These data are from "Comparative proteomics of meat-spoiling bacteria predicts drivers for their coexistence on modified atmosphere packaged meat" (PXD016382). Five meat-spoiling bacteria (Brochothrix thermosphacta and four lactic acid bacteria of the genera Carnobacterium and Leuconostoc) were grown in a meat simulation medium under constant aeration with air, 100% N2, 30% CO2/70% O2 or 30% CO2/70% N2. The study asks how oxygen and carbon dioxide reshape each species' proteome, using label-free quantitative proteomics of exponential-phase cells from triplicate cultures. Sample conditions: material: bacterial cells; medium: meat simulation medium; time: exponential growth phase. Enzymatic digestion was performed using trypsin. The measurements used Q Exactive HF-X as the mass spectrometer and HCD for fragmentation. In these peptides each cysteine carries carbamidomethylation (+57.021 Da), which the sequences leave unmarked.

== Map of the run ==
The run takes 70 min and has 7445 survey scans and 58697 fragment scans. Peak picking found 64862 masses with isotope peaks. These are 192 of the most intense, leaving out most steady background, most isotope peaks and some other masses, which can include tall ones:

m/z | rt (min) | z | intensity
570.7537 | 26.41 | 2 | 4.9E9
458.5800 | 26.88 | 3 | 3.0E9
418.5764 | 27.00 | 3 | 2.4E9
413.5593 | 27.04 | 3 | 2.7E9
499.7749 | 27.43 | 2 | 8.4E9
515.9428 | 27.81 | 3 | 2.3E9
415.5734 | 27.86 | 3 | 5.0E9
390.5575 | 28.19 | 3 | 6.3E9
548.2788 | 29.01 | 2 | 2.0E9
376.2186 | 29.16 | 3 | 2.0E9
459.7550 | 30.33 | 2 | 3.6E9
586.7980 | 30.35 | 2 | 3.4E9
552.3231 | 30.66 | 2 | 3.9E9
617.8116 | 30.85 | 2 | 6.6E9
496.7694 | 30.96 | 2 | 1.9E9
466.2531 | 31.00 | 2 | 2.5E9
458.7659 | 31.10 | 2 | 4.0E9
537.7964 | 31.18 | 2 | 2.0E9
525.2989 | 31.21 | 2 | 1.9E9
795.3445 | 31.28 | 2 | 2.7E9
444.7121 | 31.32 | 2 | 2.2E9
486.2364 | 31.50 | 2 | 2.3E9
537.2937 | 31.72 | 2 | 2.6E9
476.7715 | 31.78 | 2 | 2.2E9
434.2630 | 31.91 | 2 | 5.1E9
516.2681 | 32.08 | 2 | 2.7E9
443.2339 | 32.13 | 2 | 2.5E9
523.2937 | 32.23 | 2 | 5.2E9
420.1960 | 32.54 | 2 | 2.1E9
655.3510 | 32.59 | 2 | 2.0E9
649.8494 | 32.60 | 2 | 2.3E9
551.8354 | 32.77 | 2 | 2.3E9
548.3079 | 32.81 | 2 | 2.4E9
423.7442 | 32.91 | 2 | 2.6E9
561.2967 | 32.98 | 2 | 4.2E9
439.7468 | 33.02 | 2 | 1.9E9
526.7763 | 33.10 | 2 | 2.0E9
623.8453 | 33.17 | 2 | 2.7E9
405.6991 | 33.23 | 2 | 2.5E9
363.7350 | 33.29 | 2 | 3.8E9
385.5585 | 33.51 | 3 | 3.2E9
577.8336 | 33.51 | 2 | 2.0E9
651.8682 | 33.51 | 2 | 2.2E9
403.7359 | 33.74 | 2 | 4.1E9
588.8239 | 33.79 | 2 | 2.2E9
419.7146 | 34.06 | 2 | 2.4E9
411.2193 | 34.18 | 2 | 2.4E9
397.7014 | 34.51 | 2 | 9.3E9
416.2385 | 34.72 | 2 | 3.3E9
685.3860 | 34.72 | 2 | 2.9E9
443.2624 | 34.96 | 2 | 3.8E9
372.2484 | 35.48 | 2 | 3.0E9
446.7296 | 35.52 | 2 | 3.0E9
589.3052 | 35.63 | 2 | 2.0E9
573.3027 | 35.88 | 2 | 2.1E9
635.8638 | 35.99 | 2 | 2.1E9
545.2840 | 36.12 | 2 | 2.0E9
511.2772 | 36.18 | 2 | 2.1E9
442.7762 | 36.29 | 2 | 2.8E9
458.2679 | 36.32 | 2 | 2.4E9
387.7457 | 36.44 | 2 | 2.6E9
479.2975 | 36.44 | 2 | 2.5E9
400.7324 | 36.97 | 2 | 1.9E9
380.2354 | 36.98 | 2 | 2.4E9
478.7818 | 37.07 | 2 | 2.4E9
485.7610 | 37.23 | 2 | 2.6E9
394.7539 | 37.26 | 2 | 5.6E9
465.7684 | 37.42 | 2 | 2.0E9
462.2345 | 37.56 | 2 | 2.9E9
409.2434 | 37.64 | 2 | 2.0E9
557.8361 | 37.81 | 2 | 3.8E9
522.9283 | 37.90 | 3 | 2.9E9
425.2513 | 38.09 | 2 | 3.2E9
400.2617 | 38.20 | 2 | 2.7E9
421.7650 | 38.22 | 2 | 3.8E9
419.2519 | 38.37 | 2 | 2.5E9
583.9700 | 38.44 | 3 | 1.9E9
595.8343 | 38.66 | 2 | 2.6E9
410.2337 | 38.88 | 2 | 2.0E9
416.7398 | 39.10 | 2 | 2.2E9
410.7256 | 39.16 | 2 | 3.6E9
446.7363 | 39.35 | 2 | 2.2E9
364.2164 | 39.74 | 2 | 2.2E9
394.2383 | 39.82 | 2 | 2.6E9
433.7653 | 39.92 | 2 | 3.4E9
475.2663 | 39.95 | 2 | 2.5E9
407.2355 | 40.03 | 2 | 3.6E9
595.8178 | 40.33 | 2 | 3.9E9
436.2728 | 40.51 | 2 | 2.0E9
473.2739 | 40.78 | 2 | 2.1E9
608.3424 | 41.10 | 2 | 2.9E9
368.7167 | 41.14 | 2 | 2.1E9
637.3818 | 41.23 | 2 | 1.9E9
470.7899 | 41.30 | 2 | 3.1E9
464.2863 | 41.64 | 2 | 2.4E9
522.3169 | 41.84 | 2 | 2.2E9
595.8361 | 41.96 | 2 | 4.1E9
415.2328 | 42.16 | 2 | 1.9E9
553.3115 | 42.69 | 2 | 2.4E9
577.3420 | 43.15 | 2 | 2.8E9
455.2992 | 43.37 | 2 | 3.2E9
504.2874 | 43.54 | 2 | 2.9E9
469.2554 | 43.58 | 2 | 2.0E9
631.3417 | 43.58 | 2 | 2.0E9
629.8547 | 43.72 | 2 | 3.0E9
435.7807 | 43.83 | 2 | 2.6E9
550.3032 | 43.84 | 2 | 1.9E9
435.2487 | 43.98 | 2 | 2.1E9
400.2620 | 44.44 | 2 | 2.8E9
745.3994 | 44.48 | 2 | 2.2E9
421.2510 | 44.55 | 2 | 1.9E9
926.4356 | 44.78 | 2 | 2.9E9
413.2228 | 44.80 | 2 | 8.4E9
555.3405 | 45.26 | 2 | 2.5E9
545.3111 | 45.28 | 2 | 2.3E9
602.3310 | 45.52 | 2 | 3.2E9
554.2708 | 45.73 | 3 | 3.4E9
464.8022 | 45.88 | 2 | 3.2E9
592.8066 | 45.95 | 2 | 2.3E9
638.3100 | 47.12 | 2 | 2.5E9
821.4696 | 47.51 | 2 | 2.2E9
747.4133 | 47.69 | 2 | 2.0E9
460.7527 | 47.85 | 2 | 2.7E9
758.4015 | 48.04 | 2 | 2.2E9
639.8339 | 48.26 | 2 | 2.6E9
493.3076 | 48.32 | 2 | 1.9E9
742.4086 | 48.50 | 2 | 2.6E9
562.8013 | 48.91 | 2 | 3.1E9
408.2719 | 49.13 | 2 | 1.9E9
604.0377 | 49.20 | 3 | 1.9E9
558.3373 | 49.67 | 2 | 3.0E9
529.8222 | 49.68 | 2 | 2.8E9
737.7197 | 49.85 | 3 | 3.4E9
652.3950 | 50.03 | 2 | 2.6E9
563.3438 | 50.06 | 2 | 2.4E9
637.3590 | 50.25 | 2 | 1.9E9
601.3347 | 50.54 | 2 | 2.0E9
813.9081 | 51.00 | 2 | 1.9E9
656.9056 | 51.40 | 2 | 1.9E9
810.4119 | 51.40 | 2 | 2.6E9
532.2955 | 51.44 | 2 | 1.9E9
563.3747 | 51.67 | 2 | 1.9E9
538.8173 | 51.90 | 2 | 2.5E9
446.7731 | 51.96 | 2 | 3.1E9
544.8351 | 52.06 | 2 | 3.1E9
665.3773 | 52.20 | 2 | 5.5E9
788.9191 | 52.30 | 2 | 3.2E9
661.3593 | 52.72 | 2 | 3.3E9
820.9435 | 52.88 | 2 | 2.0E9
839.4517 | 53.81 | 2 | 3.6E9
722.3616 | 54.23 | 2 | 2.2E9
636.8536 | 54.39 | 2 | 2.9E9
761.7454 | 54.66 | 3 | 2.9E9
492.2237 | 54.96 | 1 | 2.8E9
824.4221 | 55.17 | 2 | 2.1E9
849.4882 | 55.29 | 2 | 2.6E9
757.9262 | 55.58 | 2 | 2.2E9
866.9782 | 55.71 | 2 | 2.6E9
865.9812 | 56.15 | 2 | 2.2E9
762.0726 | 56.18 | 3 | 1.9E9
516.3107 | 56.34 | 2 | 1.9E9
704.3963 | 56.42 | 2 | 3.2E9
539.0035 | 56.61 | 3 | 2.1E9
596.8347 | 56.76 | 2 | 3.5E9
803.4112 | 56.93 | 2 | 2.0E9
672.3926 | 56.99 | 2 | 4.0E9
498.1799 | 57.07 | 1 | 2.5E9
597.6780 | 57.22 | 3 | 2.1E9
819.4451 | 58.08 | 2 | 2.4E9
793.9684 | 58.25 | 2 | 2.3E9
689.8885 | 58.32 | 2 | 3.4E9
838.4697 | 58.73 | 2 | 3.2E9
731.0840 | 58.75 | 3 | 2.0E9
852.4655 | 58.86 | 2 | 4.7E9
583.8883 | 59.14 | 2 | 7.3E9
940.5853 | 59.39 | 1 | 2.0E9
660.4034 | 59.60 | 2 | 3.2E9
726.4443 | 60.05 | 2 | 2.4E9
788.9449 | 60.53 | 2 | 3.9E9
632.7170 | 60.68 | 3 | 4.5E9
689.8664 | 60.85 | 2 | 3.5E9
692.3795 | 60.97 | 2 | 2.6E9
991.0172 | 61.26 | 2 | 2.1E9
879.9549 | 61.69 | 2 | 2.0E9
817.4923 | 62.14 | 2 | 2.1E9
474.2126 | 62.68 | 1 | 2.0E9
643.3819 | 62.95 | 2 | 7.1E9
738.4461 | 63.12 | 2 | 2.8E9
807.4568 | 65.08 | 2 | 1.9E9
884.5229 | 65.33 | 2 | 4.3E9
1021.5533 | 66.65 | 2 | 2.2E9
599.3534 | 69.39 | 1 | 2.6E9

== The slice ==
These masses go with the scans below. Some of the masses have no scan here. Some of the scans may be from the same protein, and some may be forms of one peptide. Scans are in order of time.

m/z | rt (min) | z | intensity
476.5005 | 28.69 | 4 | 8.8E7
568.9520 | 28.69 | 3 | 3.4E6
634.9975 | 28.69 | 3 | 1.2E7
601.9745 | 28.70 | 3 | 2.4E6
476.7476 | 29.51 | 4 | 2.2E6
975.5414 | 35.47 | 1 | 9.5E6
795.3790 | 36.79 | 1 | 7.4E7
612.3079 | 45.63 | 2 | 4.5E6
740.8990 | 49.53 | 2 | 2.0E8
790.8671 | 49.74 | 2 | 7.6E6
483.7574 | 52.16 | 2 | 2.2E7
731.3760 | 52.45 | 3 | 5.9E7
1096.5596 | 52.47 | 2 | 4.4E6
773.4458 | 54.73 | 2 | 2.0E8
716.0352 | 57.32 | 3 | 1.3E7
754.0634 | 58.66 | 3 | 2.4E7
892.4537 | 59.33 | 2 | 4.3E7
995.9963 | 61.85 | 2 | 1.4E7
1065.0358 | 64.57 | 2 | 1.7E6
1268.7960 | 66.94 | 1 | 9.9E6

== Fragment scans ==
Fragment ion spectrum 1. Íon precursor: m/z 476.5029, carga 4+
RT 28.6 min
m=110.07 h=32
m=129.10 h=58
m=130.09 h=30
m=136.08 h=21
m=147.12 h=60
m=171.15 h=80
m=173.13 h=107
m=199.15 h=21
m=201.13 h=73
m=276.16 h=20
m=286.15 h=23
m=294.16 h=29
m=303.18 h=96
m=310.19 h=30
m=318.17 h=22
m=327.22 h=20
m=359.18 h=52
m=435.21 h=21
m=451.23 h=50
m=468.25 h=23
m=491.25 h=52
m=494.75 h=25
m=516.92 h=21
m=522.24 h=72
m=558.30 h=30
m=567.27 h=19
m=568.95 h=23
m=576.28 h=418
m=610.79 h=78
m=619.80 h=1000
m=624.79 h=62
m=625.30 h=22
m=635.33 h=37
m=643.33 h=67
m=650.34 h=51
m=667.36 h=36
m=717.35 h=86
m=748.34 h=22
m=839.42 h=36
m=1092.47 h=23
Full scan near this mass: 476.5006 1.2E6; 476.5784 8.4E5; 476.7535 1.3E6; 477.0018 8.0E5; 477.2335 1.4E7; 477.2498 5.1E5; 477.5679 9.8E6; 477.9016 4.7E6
Annotation:
ion	m/z
imm. H	110.07
y1-H2O	129.10
y1-NH3	130.09
y1	147.12
a2	171.15
b2	199.15
y2	276.16
y13 3+	516.92
y5	558.30
y15 3+	568.95
Peptide call: VVVGHVVTCEQHPNAEK (probable)

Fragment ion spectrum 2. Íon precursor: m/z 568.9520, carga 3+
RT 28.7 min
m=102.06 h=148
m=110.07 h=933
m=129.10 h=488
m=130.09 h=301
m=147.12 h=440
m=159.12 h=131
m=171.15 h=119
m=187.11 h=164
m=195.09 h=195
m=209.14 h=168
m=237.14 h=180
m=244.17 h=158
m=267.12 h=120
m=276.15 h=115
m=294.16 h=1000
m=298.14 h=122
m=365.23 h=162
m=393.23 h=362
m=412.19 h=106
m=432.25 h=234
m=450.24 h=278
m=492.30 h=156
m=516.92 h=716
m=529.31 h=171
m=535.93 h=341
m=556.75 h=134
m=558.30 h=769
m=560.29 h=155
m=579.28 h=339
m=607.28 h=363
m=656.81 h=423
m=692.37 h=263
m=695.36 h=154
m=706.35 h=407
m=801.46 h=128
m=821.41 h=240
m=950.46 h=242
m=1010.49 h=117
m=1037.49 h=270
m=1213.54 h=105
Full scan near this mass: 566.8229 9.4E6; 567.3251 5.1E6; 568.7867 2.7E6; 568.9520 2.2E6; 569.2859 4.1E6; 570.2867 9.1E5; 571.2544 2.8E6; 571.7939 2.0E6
Against scan 1, this peptide measures about 198.15 Da lighter. The two peak together, so the shorter may have broken off the longer in the ion source. Shared peaks include scan 1's y1, y5 and y13 3+.
Annotation:
ion	m/z
imm. E	102.06
imm. H	110.07
a2	129.10
y1-NH3	130.09
y1	147.12
GH internal	195.09
HV-CO internal	209.14
HV internal	237.14
b3-H2O	276.15
b3	294.16
a4	365.23
b4	393.23
PNAE internal	412.19
b5	492.30
y13 3+	516.92
y14 3+	535.93
y9 2+	556.75
y5	558.30
y10 2+	607.28
y11 2+	656.81
y6	695.36
y12 2+	706.35
b9	1010.49
y10	1213.54
Peptide call: VGHVVTCEQHPNAEK (confident)

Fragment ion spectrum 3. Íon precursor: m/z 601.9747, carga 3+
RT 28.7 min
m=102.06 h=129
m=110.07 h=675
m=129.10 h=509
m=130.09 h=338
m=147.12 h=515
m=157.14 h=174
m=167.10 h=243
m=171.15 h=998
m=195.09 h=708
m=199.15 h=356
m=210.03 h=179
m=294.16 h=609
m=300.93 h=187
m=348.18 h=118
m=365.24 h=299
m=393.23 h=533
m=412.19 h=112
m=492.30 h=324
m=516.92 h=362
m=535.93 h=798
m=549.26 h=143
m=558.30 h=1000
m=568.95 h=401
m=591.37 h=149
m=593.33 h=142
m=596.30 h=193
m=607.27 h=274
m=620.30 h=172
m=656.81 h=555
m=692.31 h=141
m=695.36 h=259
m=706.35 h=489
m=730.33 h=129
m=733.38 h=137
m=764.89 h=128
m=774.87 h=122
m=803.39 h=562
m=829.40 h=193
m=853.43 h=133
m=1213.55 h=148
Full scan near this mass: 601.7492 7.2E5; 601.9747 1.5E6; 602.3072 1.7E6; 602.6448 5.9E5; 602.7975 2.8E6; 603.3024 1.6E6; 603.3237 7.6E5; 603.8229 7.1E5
Against scan 2, this peptide measures about 99.07 Da heavier. The two peak together, so the shorter may have broken off the longer in the ion source. The peaks in common include scan 2's y5, y6, y10, y10 2+, y11 2+, y12 2+, y13 3+ and y14 3+. Shifted by that mass: that scan's b3 to 393.23 (b4 here), b4 to 492.30 (b5 here), b5 to 591.37 (b6 here).
Annotation:
ion	m/z
imm. E	102.06
imm. H	110.07
y1-H2O	129.10
y1-NH3	130.09
y1	147.12
GH-CO internal	167.10
a2	171.15
GH internal	195.09
b2	199.15
VGH internal	294.16
y6 2+	348.18
a4	365.24
b4	393.23
b5	492.30
y13 3+	516.92
y14 3+	535.93
y5	558.30
y15 3+	568.95
b6	591.37
precursor-NH3 3+	596.30
y10 2+	607.27
y11 2+	656.81
y6	695.36
y12 2+	706.35
b14 2+	764.89
y13 2+	774.87
y14 2+	803.39
b15 2+	829.40
y10	1213.55
Peptide call: VVGHVVTCEQHPNAEK (confident)

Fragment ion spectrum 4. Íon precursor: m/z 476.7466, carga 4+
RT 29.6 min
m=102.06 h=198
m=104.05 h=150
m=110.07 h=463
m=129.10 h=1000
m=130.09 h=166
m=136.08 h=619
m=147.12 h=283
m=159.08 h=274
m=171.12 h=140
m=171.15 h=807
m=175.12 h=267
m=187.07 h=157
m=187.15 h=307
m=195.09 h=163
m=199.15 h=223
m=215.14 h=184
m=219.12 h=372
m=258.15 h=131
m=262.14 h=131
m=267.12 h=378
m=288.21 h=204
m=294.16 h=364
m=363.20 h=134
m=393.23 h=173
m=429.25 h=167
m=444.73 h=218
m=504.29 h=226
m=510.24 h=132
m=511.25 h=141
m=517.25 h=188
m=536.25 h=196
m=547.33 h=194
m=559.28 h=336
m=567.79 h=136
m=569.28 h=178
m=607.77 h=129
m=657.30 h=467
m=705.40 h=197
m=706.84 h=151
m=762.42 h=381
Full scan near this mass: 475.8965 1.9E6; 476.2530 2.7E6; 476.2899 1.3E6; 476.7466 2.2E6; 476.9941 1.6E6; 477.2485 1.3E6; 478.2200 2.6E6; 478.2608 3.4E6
Relative to scan 1, the neutral mass is about 0.97 Da heavier. Recurring here: scan 1's b2 and y1. Moved by the same mass, divided by the ion's charge: that scan's y5 to 559.28, y13 3+ to 517.25, y15 3+ to 569.28.
Annotation:
ion	m/z
imm. E	102.06
imm. H	110.07
y1-H2O	129.10
y1-NH3	130.09
y1	147.12
a2	171.15
b2	199.15
y2-H2O	258.15
VGH internal	294.16
VVGH internal	393.23
y13 3+	517.25
y14 3+	536.25
y5	559.28
y15 3+	569.28
y10 2+	607.77
y11 2+	657.30
y12 2+	706.84
Peptide call: VVVGHVVTCEQHPN[Deamidated]AEK (probable)

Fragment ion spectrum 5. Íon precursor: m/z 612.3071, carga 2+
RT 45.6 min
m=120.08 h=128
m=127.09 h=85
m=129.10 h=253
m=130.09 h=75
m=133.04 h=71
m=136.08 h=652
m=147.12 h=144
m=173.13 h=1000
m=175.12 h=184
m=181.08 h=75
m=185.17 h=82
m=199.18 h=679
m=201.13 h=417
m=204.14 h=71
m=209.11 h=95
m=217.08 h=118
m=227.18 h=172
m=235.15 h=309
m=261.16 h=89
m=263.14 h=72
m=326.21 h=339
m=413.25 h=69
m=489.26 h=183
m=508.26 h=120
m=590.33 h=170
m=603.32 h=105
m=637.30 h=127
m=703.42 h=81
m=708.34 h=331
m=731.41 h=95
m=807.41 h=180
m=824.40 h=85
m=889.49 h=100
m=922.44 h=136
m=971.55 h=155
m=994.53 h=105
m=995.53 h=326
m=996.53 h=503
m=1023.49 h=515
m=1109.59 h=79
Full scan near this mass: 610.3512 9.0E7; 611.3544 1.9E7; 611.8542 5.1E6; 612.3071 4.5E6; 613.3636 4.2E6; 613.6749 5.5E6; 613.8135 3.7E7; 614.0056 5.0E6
Annotation:
ion	m/z
imm. F	120.08
a2	173.13
y1	175.12
b2	201.13
y4	508.26
y5	637.30
y6	708.34
y7	807.41
y8	922.44
y9	1023.49
Peptide call: TVTDVAEAFDR (confident)

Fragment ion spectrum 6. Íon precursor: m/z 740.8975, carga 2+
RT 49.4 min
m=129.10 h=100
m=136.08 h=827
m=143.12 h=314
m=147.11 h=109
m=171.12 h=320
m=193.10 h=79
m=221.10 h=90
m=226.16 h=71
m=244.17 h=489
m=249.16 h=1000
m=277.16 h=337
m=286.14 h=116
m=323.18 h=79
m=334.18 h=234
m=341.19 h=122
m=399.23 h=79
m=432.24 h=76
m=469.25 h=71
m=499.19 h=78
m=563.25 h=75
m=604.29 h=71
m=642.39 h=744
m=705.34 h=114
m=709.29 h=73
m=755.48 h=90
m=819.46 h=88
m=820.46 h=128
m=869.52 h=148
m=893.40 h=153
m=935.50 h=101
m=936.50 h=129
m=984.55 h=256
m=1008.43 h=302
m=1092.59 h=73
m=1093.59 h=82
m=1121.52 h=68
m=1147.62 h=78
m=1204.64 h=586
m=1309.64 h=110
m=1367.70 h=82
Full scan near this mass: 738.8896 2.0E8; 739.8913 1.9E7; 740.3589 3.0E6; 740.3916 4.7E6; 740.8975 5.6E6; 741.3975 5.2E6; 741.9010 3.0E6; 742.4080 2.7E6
Annotation:
ion	m/z
y1-H2O	129.10
imm. Y	136.08
y1	147.11
YG-CO internal	193.10
YG internal	221.10
y2-H2O	226.16
y2	244.17
a2	249.16
b2	277.16
PST internal	286.14
b3	334.18
LPST internal	399.23
YGYD internal	499.19
y6	642.39
b6-NH3	709.29
y7	755.48
y8	869.52
y9	984.55
y10	1147.62
y11	1204.64
y12	1367.70
Peptide call: IYGYDNLPSTLPK (confident)
Looks chimeric with: AVTSIDGMTGDWAR, 2+, precursor 740.36. Ions: b2 171.12, y3 432.24, y5 604.29, y6 705.34, y8 893.40, y9 1008.43, y10 1121.52

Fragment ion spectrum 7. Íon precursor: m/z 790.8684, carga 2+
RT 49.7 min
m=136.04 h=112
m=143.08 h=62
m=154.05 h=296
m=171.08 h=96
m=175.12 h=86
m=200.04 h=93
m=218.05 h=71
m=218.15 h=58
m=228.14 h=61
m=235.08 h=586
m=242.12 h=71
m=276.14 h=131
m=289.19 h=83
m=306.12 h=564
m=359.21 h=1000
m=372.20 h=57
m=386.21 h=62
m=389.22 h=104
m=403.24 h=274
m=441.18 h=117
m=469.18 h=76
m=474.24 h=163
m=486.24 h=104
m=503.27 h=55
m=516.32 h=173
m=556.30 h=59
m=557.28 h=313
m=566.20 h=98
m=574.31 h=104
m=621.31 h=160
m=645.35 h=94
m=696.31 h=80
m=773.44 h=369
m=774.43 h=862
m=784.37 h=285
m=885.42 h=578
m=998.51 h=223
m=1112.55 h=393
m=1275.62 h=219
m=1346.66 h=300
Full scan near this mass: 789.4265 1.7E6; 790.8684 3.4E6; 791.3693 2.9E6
Annotation:
ion	m/z
b2-CH4SO	171.08
y1	175.12
NL internal	228.14
b2	235.08
b3-CH4SO	242.12
b3	306.12
y3	359.21
a4	441.18
b4	469.18
y4	474.24
b5-NH3	566.20
y5	621.31
b6	696.31
y6	784.37
y7	885.42
y8	998.51
y9	1112.55
y10	1275.62
y11	1346.66
Peptide call: SM[Oxidation]AYNLTYFDPSR (confident)

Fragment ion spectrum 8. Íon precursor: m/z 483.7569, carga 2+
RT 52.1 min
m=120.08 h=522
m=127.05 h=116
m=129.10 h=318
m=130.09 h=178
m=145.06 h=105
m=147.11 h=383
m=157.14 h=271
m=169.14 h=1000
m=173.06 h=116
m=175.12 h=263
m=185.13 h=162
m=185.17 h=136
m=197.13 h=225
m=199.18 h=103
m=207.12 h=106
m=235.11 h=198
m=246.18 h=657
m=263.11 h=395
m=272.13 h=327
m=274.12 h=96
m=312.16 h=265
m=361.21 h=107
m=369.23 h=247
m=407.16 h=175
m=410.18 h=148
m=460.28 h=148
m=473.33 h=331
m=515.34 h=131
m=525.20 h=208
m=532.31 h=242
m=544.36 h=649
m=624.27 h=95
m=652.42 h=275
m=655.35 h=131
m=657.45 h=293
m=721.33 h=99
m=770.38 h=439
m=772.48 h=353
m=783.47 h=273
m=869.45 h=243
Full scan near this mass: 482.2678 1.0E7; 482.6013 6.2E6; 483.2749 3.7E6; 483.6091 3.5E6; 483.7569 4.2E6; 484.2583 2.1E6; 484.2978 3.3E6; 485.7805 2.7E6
Annotation:
ion	m/z
imm. F	120.08
y1-H2O	129.10
y1-NH3	130.09
y1	147.11
a2	169.14
b2	197.13
DF-CO internal	235.11
y2	246.18
DF internal	263.11
b3	312.16
y3	361.21
DFF internal	410.18
DFFD internal	525.20
y5	655.35
b6	721.33
y6	770.38
y7	869.45
Peptide call: PVDFFDVK (confident)

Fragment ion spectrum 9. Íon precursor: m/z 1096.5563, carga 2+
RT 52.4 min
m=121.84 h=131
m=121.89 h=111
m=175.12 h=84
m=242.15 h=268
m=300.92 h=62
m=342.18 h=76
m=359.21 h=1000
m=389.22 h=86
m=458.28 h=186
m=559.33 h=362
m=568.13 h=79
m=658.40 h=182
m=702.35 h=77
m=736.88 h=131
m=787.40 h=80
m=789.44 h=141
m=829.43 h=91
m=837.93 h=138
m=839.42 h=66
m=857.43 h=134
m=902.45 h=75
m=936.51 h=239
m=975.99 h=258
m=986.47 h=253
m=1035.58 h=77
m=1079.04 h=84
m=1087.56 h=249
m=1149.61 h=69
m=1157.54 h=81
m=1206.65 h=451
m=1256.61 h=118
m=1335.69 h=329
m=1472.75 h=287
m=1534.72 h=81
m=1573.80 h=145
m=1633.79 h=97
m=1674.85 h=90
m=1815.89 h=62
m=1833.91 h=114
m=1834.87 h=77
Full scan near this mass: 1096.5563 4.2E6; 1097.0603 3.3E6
Annotation:
ion	m/z
y1	175.12
b2	242.15
y3-NH3	342.18
y3	359.21
b3	389.22
y4	458.28
y5	559.33
y6	658.40
b6-H2O	702.35
y13 2+	736.88
y14 2+	787.40
y7	789.44
a7	829.43
y15 2+	837.93
b7-H2O	839.42
b7	857.43
y16 2+	902.45
y8	936.51
y17 2+	975.99
b8	986.47
y9	1035.58
precursor-H2O 2+	1087.56
b10	1157.54
y11	1206.65
b11	1256.61
y12	1335.69
y13	1472.75
b13	1534.72
y14	1573.80
b14	1633.79
y15	1674.85
b16-H2O	1815.89
b16	1833.91
Peptide call: LQFETTHEGNVFMVTVPSR (confident)

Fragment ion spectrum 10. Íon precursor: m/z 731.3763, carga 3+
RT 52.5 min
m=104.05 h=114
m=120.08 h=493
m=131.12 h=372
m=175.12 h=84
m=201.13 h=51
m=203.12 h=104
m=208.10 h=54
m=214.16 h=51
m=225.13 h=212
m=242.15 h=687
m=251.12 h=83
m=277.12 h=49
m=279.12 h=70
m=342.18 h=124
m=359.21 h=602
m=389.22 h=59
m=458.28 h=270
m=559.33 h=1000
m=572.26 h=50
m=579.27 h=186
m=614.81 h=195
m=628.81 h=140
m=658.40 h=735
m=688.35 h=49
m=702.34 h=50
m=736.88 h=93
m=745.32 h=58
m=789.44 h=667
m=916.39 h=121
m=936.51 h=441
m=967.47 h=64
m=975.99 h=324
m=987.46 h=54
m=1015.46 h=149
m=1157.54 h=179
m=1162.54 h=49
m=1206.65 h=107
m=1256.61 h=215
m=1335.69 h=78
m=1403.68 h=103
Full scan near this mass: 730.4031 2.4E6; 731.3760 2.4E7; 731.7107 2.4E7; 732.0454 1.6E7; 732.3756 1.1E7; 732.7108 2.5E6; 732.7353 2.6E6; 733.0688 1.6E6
Same neutral mass as scan 9, at another charge and at about the same time. The peaks in common include that scan's y5, y6, y7, y8, y11, y12, y13 2+ and y17 2+.
Annotation:
ion	m/z
imm. M	104.05
imm. F	120.08
y1	175.12
VT internal	201.13
a2	214.16
b2-NH3	225.13
b2	242.15
FM-CO internal	251.12
FE internal	277.12
FM internal	279.12
y3-NH3	342.18
y3	359.21
b3	389.22
y4	458.28
y5	559.33
b10 2+	579.27
b11 2+	628.81
y6	658.40
b12 2+	702.34
y13 2+	736.88
y7	789.44
y8	936.51
y17-NH3 2+	967.47
y17 2+	975.99
b10	1157.54
y11	1206.65
b11	1256.61
y12	1335.69
b12	1403.68
Peptide call: LQFETTHEGNVFMVTVPSR (confident)

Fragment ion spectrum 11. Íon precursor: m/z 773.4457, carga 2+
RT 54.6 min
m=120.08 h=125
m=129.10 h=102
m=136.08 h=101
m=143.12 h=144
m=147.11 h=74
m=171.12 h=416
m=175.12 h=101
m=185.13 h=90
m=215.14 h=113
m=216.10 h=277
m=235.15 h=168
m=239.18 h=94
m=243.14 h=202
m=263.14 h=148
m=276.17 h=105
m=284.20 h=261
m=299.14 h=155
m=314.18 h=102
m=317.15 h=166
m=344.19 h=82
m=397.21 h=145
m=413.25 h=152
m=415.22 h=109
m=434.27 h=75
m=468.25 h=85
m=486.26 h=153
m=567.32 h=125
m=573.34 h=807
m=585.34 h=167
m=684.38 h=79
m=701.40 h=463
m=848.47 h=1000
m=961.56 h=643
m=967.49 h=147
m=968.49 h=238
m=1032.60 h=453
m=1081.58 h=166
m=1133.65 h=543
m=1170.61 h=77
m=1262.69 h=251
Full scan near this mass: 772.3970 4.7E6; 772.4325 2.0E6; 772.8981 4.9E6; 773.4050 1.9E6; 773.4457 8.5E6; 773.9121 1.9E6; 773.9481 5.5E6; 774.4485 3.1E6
Annotation:
ion	m/z
imm. F	120.08
a2	143.12
b2	171.12
y1	175.12
AL internal	185.13
LE-CO internal	215.14
LE internal	243.14
y2	276.17
b3	284.20
ALE internal	314.18
LET internal	344.19
b4	413.25
ALET internal	415.22
y10 2+	567.32
y5	573.34
b6	585.34
y6-NH3	684.38
y6	701.40
y7	848.47
y8	961.56
y9	1032.60
y10	1133.65
y11	1262.69
Peptide call: VALETALFQPTVTR (confident)

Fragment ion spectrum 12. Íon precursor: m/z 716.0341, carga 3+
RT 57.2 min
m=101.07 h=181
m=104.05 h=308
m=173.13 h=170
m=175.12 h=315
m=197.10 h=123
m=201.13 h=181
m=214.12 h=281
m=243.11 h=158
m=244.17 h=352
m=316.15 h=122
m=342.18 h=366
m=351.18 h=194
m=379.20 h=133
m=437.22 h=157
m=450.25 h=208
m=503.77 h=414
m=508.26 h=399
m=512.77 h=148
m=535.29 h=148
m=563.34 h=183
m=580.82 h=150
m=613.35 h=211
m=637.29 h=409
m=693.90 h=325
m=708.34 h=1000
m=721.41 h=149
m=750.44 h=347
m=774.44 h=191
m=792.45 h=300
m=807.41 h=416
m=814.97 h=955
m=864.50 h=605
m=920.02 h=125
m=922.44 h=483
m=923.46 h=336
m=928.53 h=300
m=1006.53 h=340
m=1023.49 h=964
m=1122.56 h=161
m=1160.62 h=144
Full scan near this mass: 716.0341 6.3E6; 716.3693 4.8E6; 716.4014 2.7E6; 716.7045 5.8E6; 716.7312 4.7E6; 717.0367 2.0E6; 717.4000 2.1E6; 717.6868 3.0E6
Against scan 5, this peptide measures about 922.48 Da heavier. Recurring here: that scan's y1, y4, y6, y7, y8 and y9.
Annotation:
ion	m/z
imm. M	104.05
TV-CO internal	173.13
y1	175.12
b2-NH3	197.10
TV internal	201.13
b2	214.12
VTD internal	316.15
b3	351.18
y3	437.22
b4	450.25
b10-H2O 2+	503.77
y4	508.26
b10 2+	512.77
b5	563.34
y6	708.34
b7	721.41
b8-H2O	774.44
b8	792.45
y7	807.41
y8	922.44
b10-H2O	1006.53
y9	1023.49
y10	1122.56
Peptide call: VNHVLGTAMTVTDVAEAFDR (confident)

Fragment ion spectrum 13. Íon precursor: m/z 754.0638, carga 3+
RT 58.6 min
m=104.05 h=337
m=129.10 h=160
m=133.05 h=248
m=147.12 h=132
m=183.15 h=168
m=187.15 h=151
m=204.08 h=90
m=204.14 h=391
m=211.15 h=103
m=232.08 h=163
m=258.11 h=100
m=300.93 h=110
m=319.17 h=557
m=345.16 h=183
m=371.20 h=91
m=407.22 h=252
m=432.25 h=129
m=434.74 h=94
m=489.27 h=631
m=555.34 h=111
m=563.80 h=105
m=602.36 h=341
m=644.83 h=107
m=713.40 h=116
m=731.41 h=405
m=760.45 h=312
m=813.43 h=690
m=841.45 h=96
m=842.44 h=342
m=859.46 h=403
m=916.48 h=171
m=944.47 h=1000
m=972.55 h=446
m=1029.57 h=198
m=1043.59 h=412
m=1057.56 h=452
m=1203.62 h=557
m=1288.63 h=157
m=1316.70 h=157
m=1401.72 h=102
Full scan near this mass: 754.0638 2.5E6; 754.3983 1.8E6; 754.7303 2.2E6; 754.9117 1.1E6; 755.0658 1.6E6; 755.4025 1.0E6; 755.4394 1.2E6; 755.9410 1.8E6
Annotation:
ion	m/z
imm. M	104.05
y1-H2O	129.10
imm. C(cam)	133.05
y1	147.12
CA-CO internal	204.08
y2	204.14
CA internal	232.08
QE internal	258.11
y3	319.17
ICA internal	345.16
LQE internal	371.20
b8 2+	407.22
y4	432.25
y5	489.27
b5	555.34
y6	602.36
b12 2+	644.83
y7-H2O	713.40
y7	731.41
b8	813.43
y8-H2O	841.45
y8-NH3	842.44
y8	859.46
a9	916.48
b9	944.47
y9	972.55
a10	1029.57
y10	1043.59
b10	1057.56
y11	1203.62
b12	1288.63
y12	1316.70
b13	1401.72
Peptide call: LRGEVSNGMICALQELGIDGK (confident)

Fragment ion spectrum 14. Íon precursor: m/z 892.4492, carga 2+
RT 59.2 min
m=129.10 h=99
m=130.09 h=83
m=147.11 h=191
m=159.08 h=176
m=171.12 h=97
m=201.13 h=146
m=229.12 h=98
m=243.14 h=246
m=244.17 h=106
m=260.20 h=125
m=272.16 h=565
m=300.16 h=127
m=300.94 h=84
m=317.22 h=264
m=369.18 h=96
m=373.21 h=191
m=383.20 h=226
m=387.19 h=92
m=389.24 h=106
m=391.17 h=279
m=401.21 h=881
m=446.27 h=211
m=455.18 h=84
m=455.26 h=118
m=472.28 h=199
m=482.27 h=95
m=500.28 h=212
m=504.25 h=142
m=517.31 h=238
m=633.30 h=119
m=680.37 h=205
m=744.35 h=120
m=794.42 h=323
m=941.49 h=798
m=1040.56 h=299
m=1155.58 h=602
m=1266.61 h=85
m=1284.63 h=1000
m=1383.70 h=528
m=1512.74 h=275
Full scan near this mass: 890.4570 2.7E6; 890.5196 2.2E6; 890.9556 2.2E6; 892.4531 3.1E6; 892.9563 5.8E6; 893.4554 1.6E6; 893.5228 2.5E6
Annotation:
ion	m/z
y1-H2O	129.10
y1-NH3	130.09
y1	147.11
b2	159.08
GI internal	171.12
EV-CO internal	201.13
EV internal	229.12
IE internal	243.14
a3	244.17
y2	260.20
b3	272.16
GIE internal	300.16
y3	317.22
a4	373.21
b4-H2O	383.20
b4	401.21
y4	446.27
a5	472.28
b5-H2O	482.27
b5	500.28
y5	517.31
y6	680.37
b7	744.35
y7	794.42
y8	941.49
y9	1040.56
y10	1155.58
y11-H2O	1266.61
y11	1284.63
y12	1383.70
y13	1512.74
Peptide call: TGIEVEDVFNYAEGIK (probable)

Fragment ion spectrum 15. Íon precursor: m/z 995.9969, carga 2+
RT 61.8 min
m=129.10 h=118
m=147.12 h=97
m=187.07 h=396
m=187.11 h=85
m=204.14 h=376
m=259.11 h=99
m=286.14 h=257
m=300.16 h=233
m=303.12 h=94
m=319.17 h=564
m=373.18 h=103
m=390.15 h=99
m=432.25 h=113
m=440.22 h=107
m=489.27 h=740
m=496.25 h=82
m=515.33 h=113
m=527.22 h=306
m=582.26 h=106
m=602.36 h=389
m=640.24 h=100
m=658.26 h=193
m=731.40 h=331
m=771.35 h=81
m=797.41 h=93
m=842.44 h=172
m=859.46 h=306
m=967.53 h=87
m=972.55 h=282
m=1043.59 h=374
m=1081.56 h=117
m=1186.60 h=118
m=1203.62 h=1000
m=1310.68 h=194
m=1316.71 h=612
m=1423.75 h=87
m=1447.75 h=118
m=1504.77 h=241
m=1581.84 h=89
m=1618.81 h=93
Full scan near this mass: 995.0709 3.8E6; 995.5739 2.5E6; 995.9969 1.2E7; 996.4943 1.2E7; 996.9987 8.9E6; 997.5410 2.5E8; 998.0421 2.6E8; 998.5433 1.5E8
Against scan 13, the neutral mass is about 269.19 Da lighter. Recurring here: scan 13's y5, y6, y7, y8, y9, y10, y11 and y12. Shifted by that mass: scan 13's b5 to 286.14 (b3 here).
Annotation:
ion	m/z
y1-H2O	129.10
y1	147.12
b2	187.07
y2-NH3	187.11
y2	204.14
SNG internal	259.11
b3	286.14
ELG internal	300.16
NGM internal	303.12
y3	319.17
b4	373.18
SNGM internal	390.15
y4	432.25
y5	489.27
b6-NH3	527.22
y6	602.36
b7-NH3	658.26
y7	731.40
b8-NH3	771.35
y8-NH3	842.44
y8	859.46
y9	972.55
y10	1043.59
y11-NH3	1186.60
y11	1203.62
y12	1316.71
y13	1447.75
y14	1504.77
y15	1618.81
Peptide call: GEVSNGMICALQELGIDGK (confident)

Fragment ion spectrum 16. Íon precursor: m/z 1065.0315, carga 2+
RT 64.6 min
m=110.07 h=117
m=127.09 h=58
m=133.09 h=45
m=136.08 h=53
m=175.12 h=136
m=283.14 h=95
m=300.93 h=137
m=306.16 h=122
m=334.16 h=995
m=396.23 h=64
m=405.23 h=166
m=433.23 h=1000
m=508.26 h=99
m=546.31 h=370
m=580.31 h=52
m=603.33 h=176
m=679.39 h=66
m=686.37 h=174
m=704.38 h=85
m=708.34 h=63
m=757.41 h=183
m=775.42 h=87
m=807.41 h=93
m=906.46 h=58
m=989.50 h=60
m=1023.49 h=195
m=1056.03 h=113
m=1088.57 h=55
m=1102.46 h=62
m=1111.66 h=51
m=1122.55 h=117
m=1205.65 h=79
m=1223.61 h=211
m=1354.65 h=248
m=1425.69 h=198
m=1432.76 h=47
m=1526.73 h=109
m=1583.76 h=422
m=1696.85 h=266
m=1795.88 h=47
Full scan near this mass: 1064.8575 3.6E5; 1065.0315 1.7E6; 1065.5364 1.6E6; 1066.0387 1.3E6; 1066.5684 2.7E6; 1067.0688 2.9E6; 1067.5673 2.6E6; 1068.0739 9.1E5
Against scan 12, the neutral mass is about 17.03 Da lighter. The peaks in common include scan 12's y1, y4, y6, y7, y9 and y10. Moved by the same mass: that scan's b3 to 334.16, b4 to 433.23, b5 to 546.31, b7 to 704.38, b8 to 775.42.
Annotation:
ion	m/z
imm. H	110.07
y1	175.12
a3	306.16
b3	334.16
a4	405.23
b4	433.23
y4	508.26
b5	546.31
b6	603.33
b7-H2O	686.37
b7	704.38
y6	708.34
b8-H2O	757.41
b8	775.42
y7	807.41
b9	906.46
b10-H2O	989.50
y9	1023.49
precursor-H2O 2+	1056.03
b11-H2O	1088.57
y10	1122.55
y11	1223.61
y12	1354.65
y13	1425.69
y14	1526.73
y15	1583.76
y16	1696.85
Peptide call: VN[Ammonia-loss]HVLGTAMTVTDVAEAFDR (likely)

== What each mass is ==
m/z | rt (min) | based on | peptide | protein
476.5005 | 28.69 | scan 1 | VVVGHVVTCEQHPNAEK | pheT
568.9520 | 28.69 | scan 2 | VGHVVTCEQHPNAEK | pheT
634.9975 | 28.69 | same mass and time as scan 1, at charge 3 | VVVGHVVTCEQHPNAEK | pheT
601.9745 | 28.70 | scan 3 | VVGHVVTCEQHPNAEK | pheT
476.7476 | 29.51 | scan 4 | VVVGHVVTCEQHPN[Deamidated]AEK | pheT
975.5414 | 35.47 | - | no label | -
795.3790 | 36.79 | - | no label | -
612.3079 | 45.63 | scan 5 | TVTDVAEAFDR | pheT
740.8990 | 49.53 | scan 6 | IYGYDNLPSTLPK | pheT
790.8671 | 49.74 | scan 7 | SM[Oxidation]AYNLTYFDPSR | pheT
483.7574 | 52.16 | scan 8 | PVDFFDVK | pheT
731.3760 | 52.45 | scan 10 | LQFETTHEGNVFMVTVPSR | pheT
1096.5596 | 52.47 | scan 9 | LQFETTHEGNVFMVTVPSR | pheT
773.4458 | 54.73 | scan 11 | VALETALFQPTVTR | pheT
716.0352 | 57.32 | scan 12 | VNHVLGTAMTVTDVAEAFDR | pheT
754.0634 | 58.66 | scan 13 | LRGEVSNGMICALQELGIDGK | pheT
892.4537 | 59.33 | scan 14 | TGIEVEDVFNYAEGIK | pheT
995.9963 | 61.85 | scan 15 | GEVSNGMICALQELGIDGK | pheT
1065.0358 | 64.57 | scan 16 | VN[Ammonia-loss]HVLGTAMTVTDVAEAFDR (uncertain) | pheT, if the peptide is right
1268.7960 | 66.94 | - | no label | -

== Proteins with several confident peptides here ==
- Scans 1, 2, 3, 4, 5, 6, 7, 8, 9, 10, 11, 12, 13, 14 and 15: 13 peptides of Phenylalanine--tRNA ligase beta subunit (pheT, A0A1D2L887). These scans cover residues 29-44, 46-62, 111-131, 341-354, 422-460, 477-489, 619-626 and 764-776 of its 802 residues. Scan 16 may belong here too.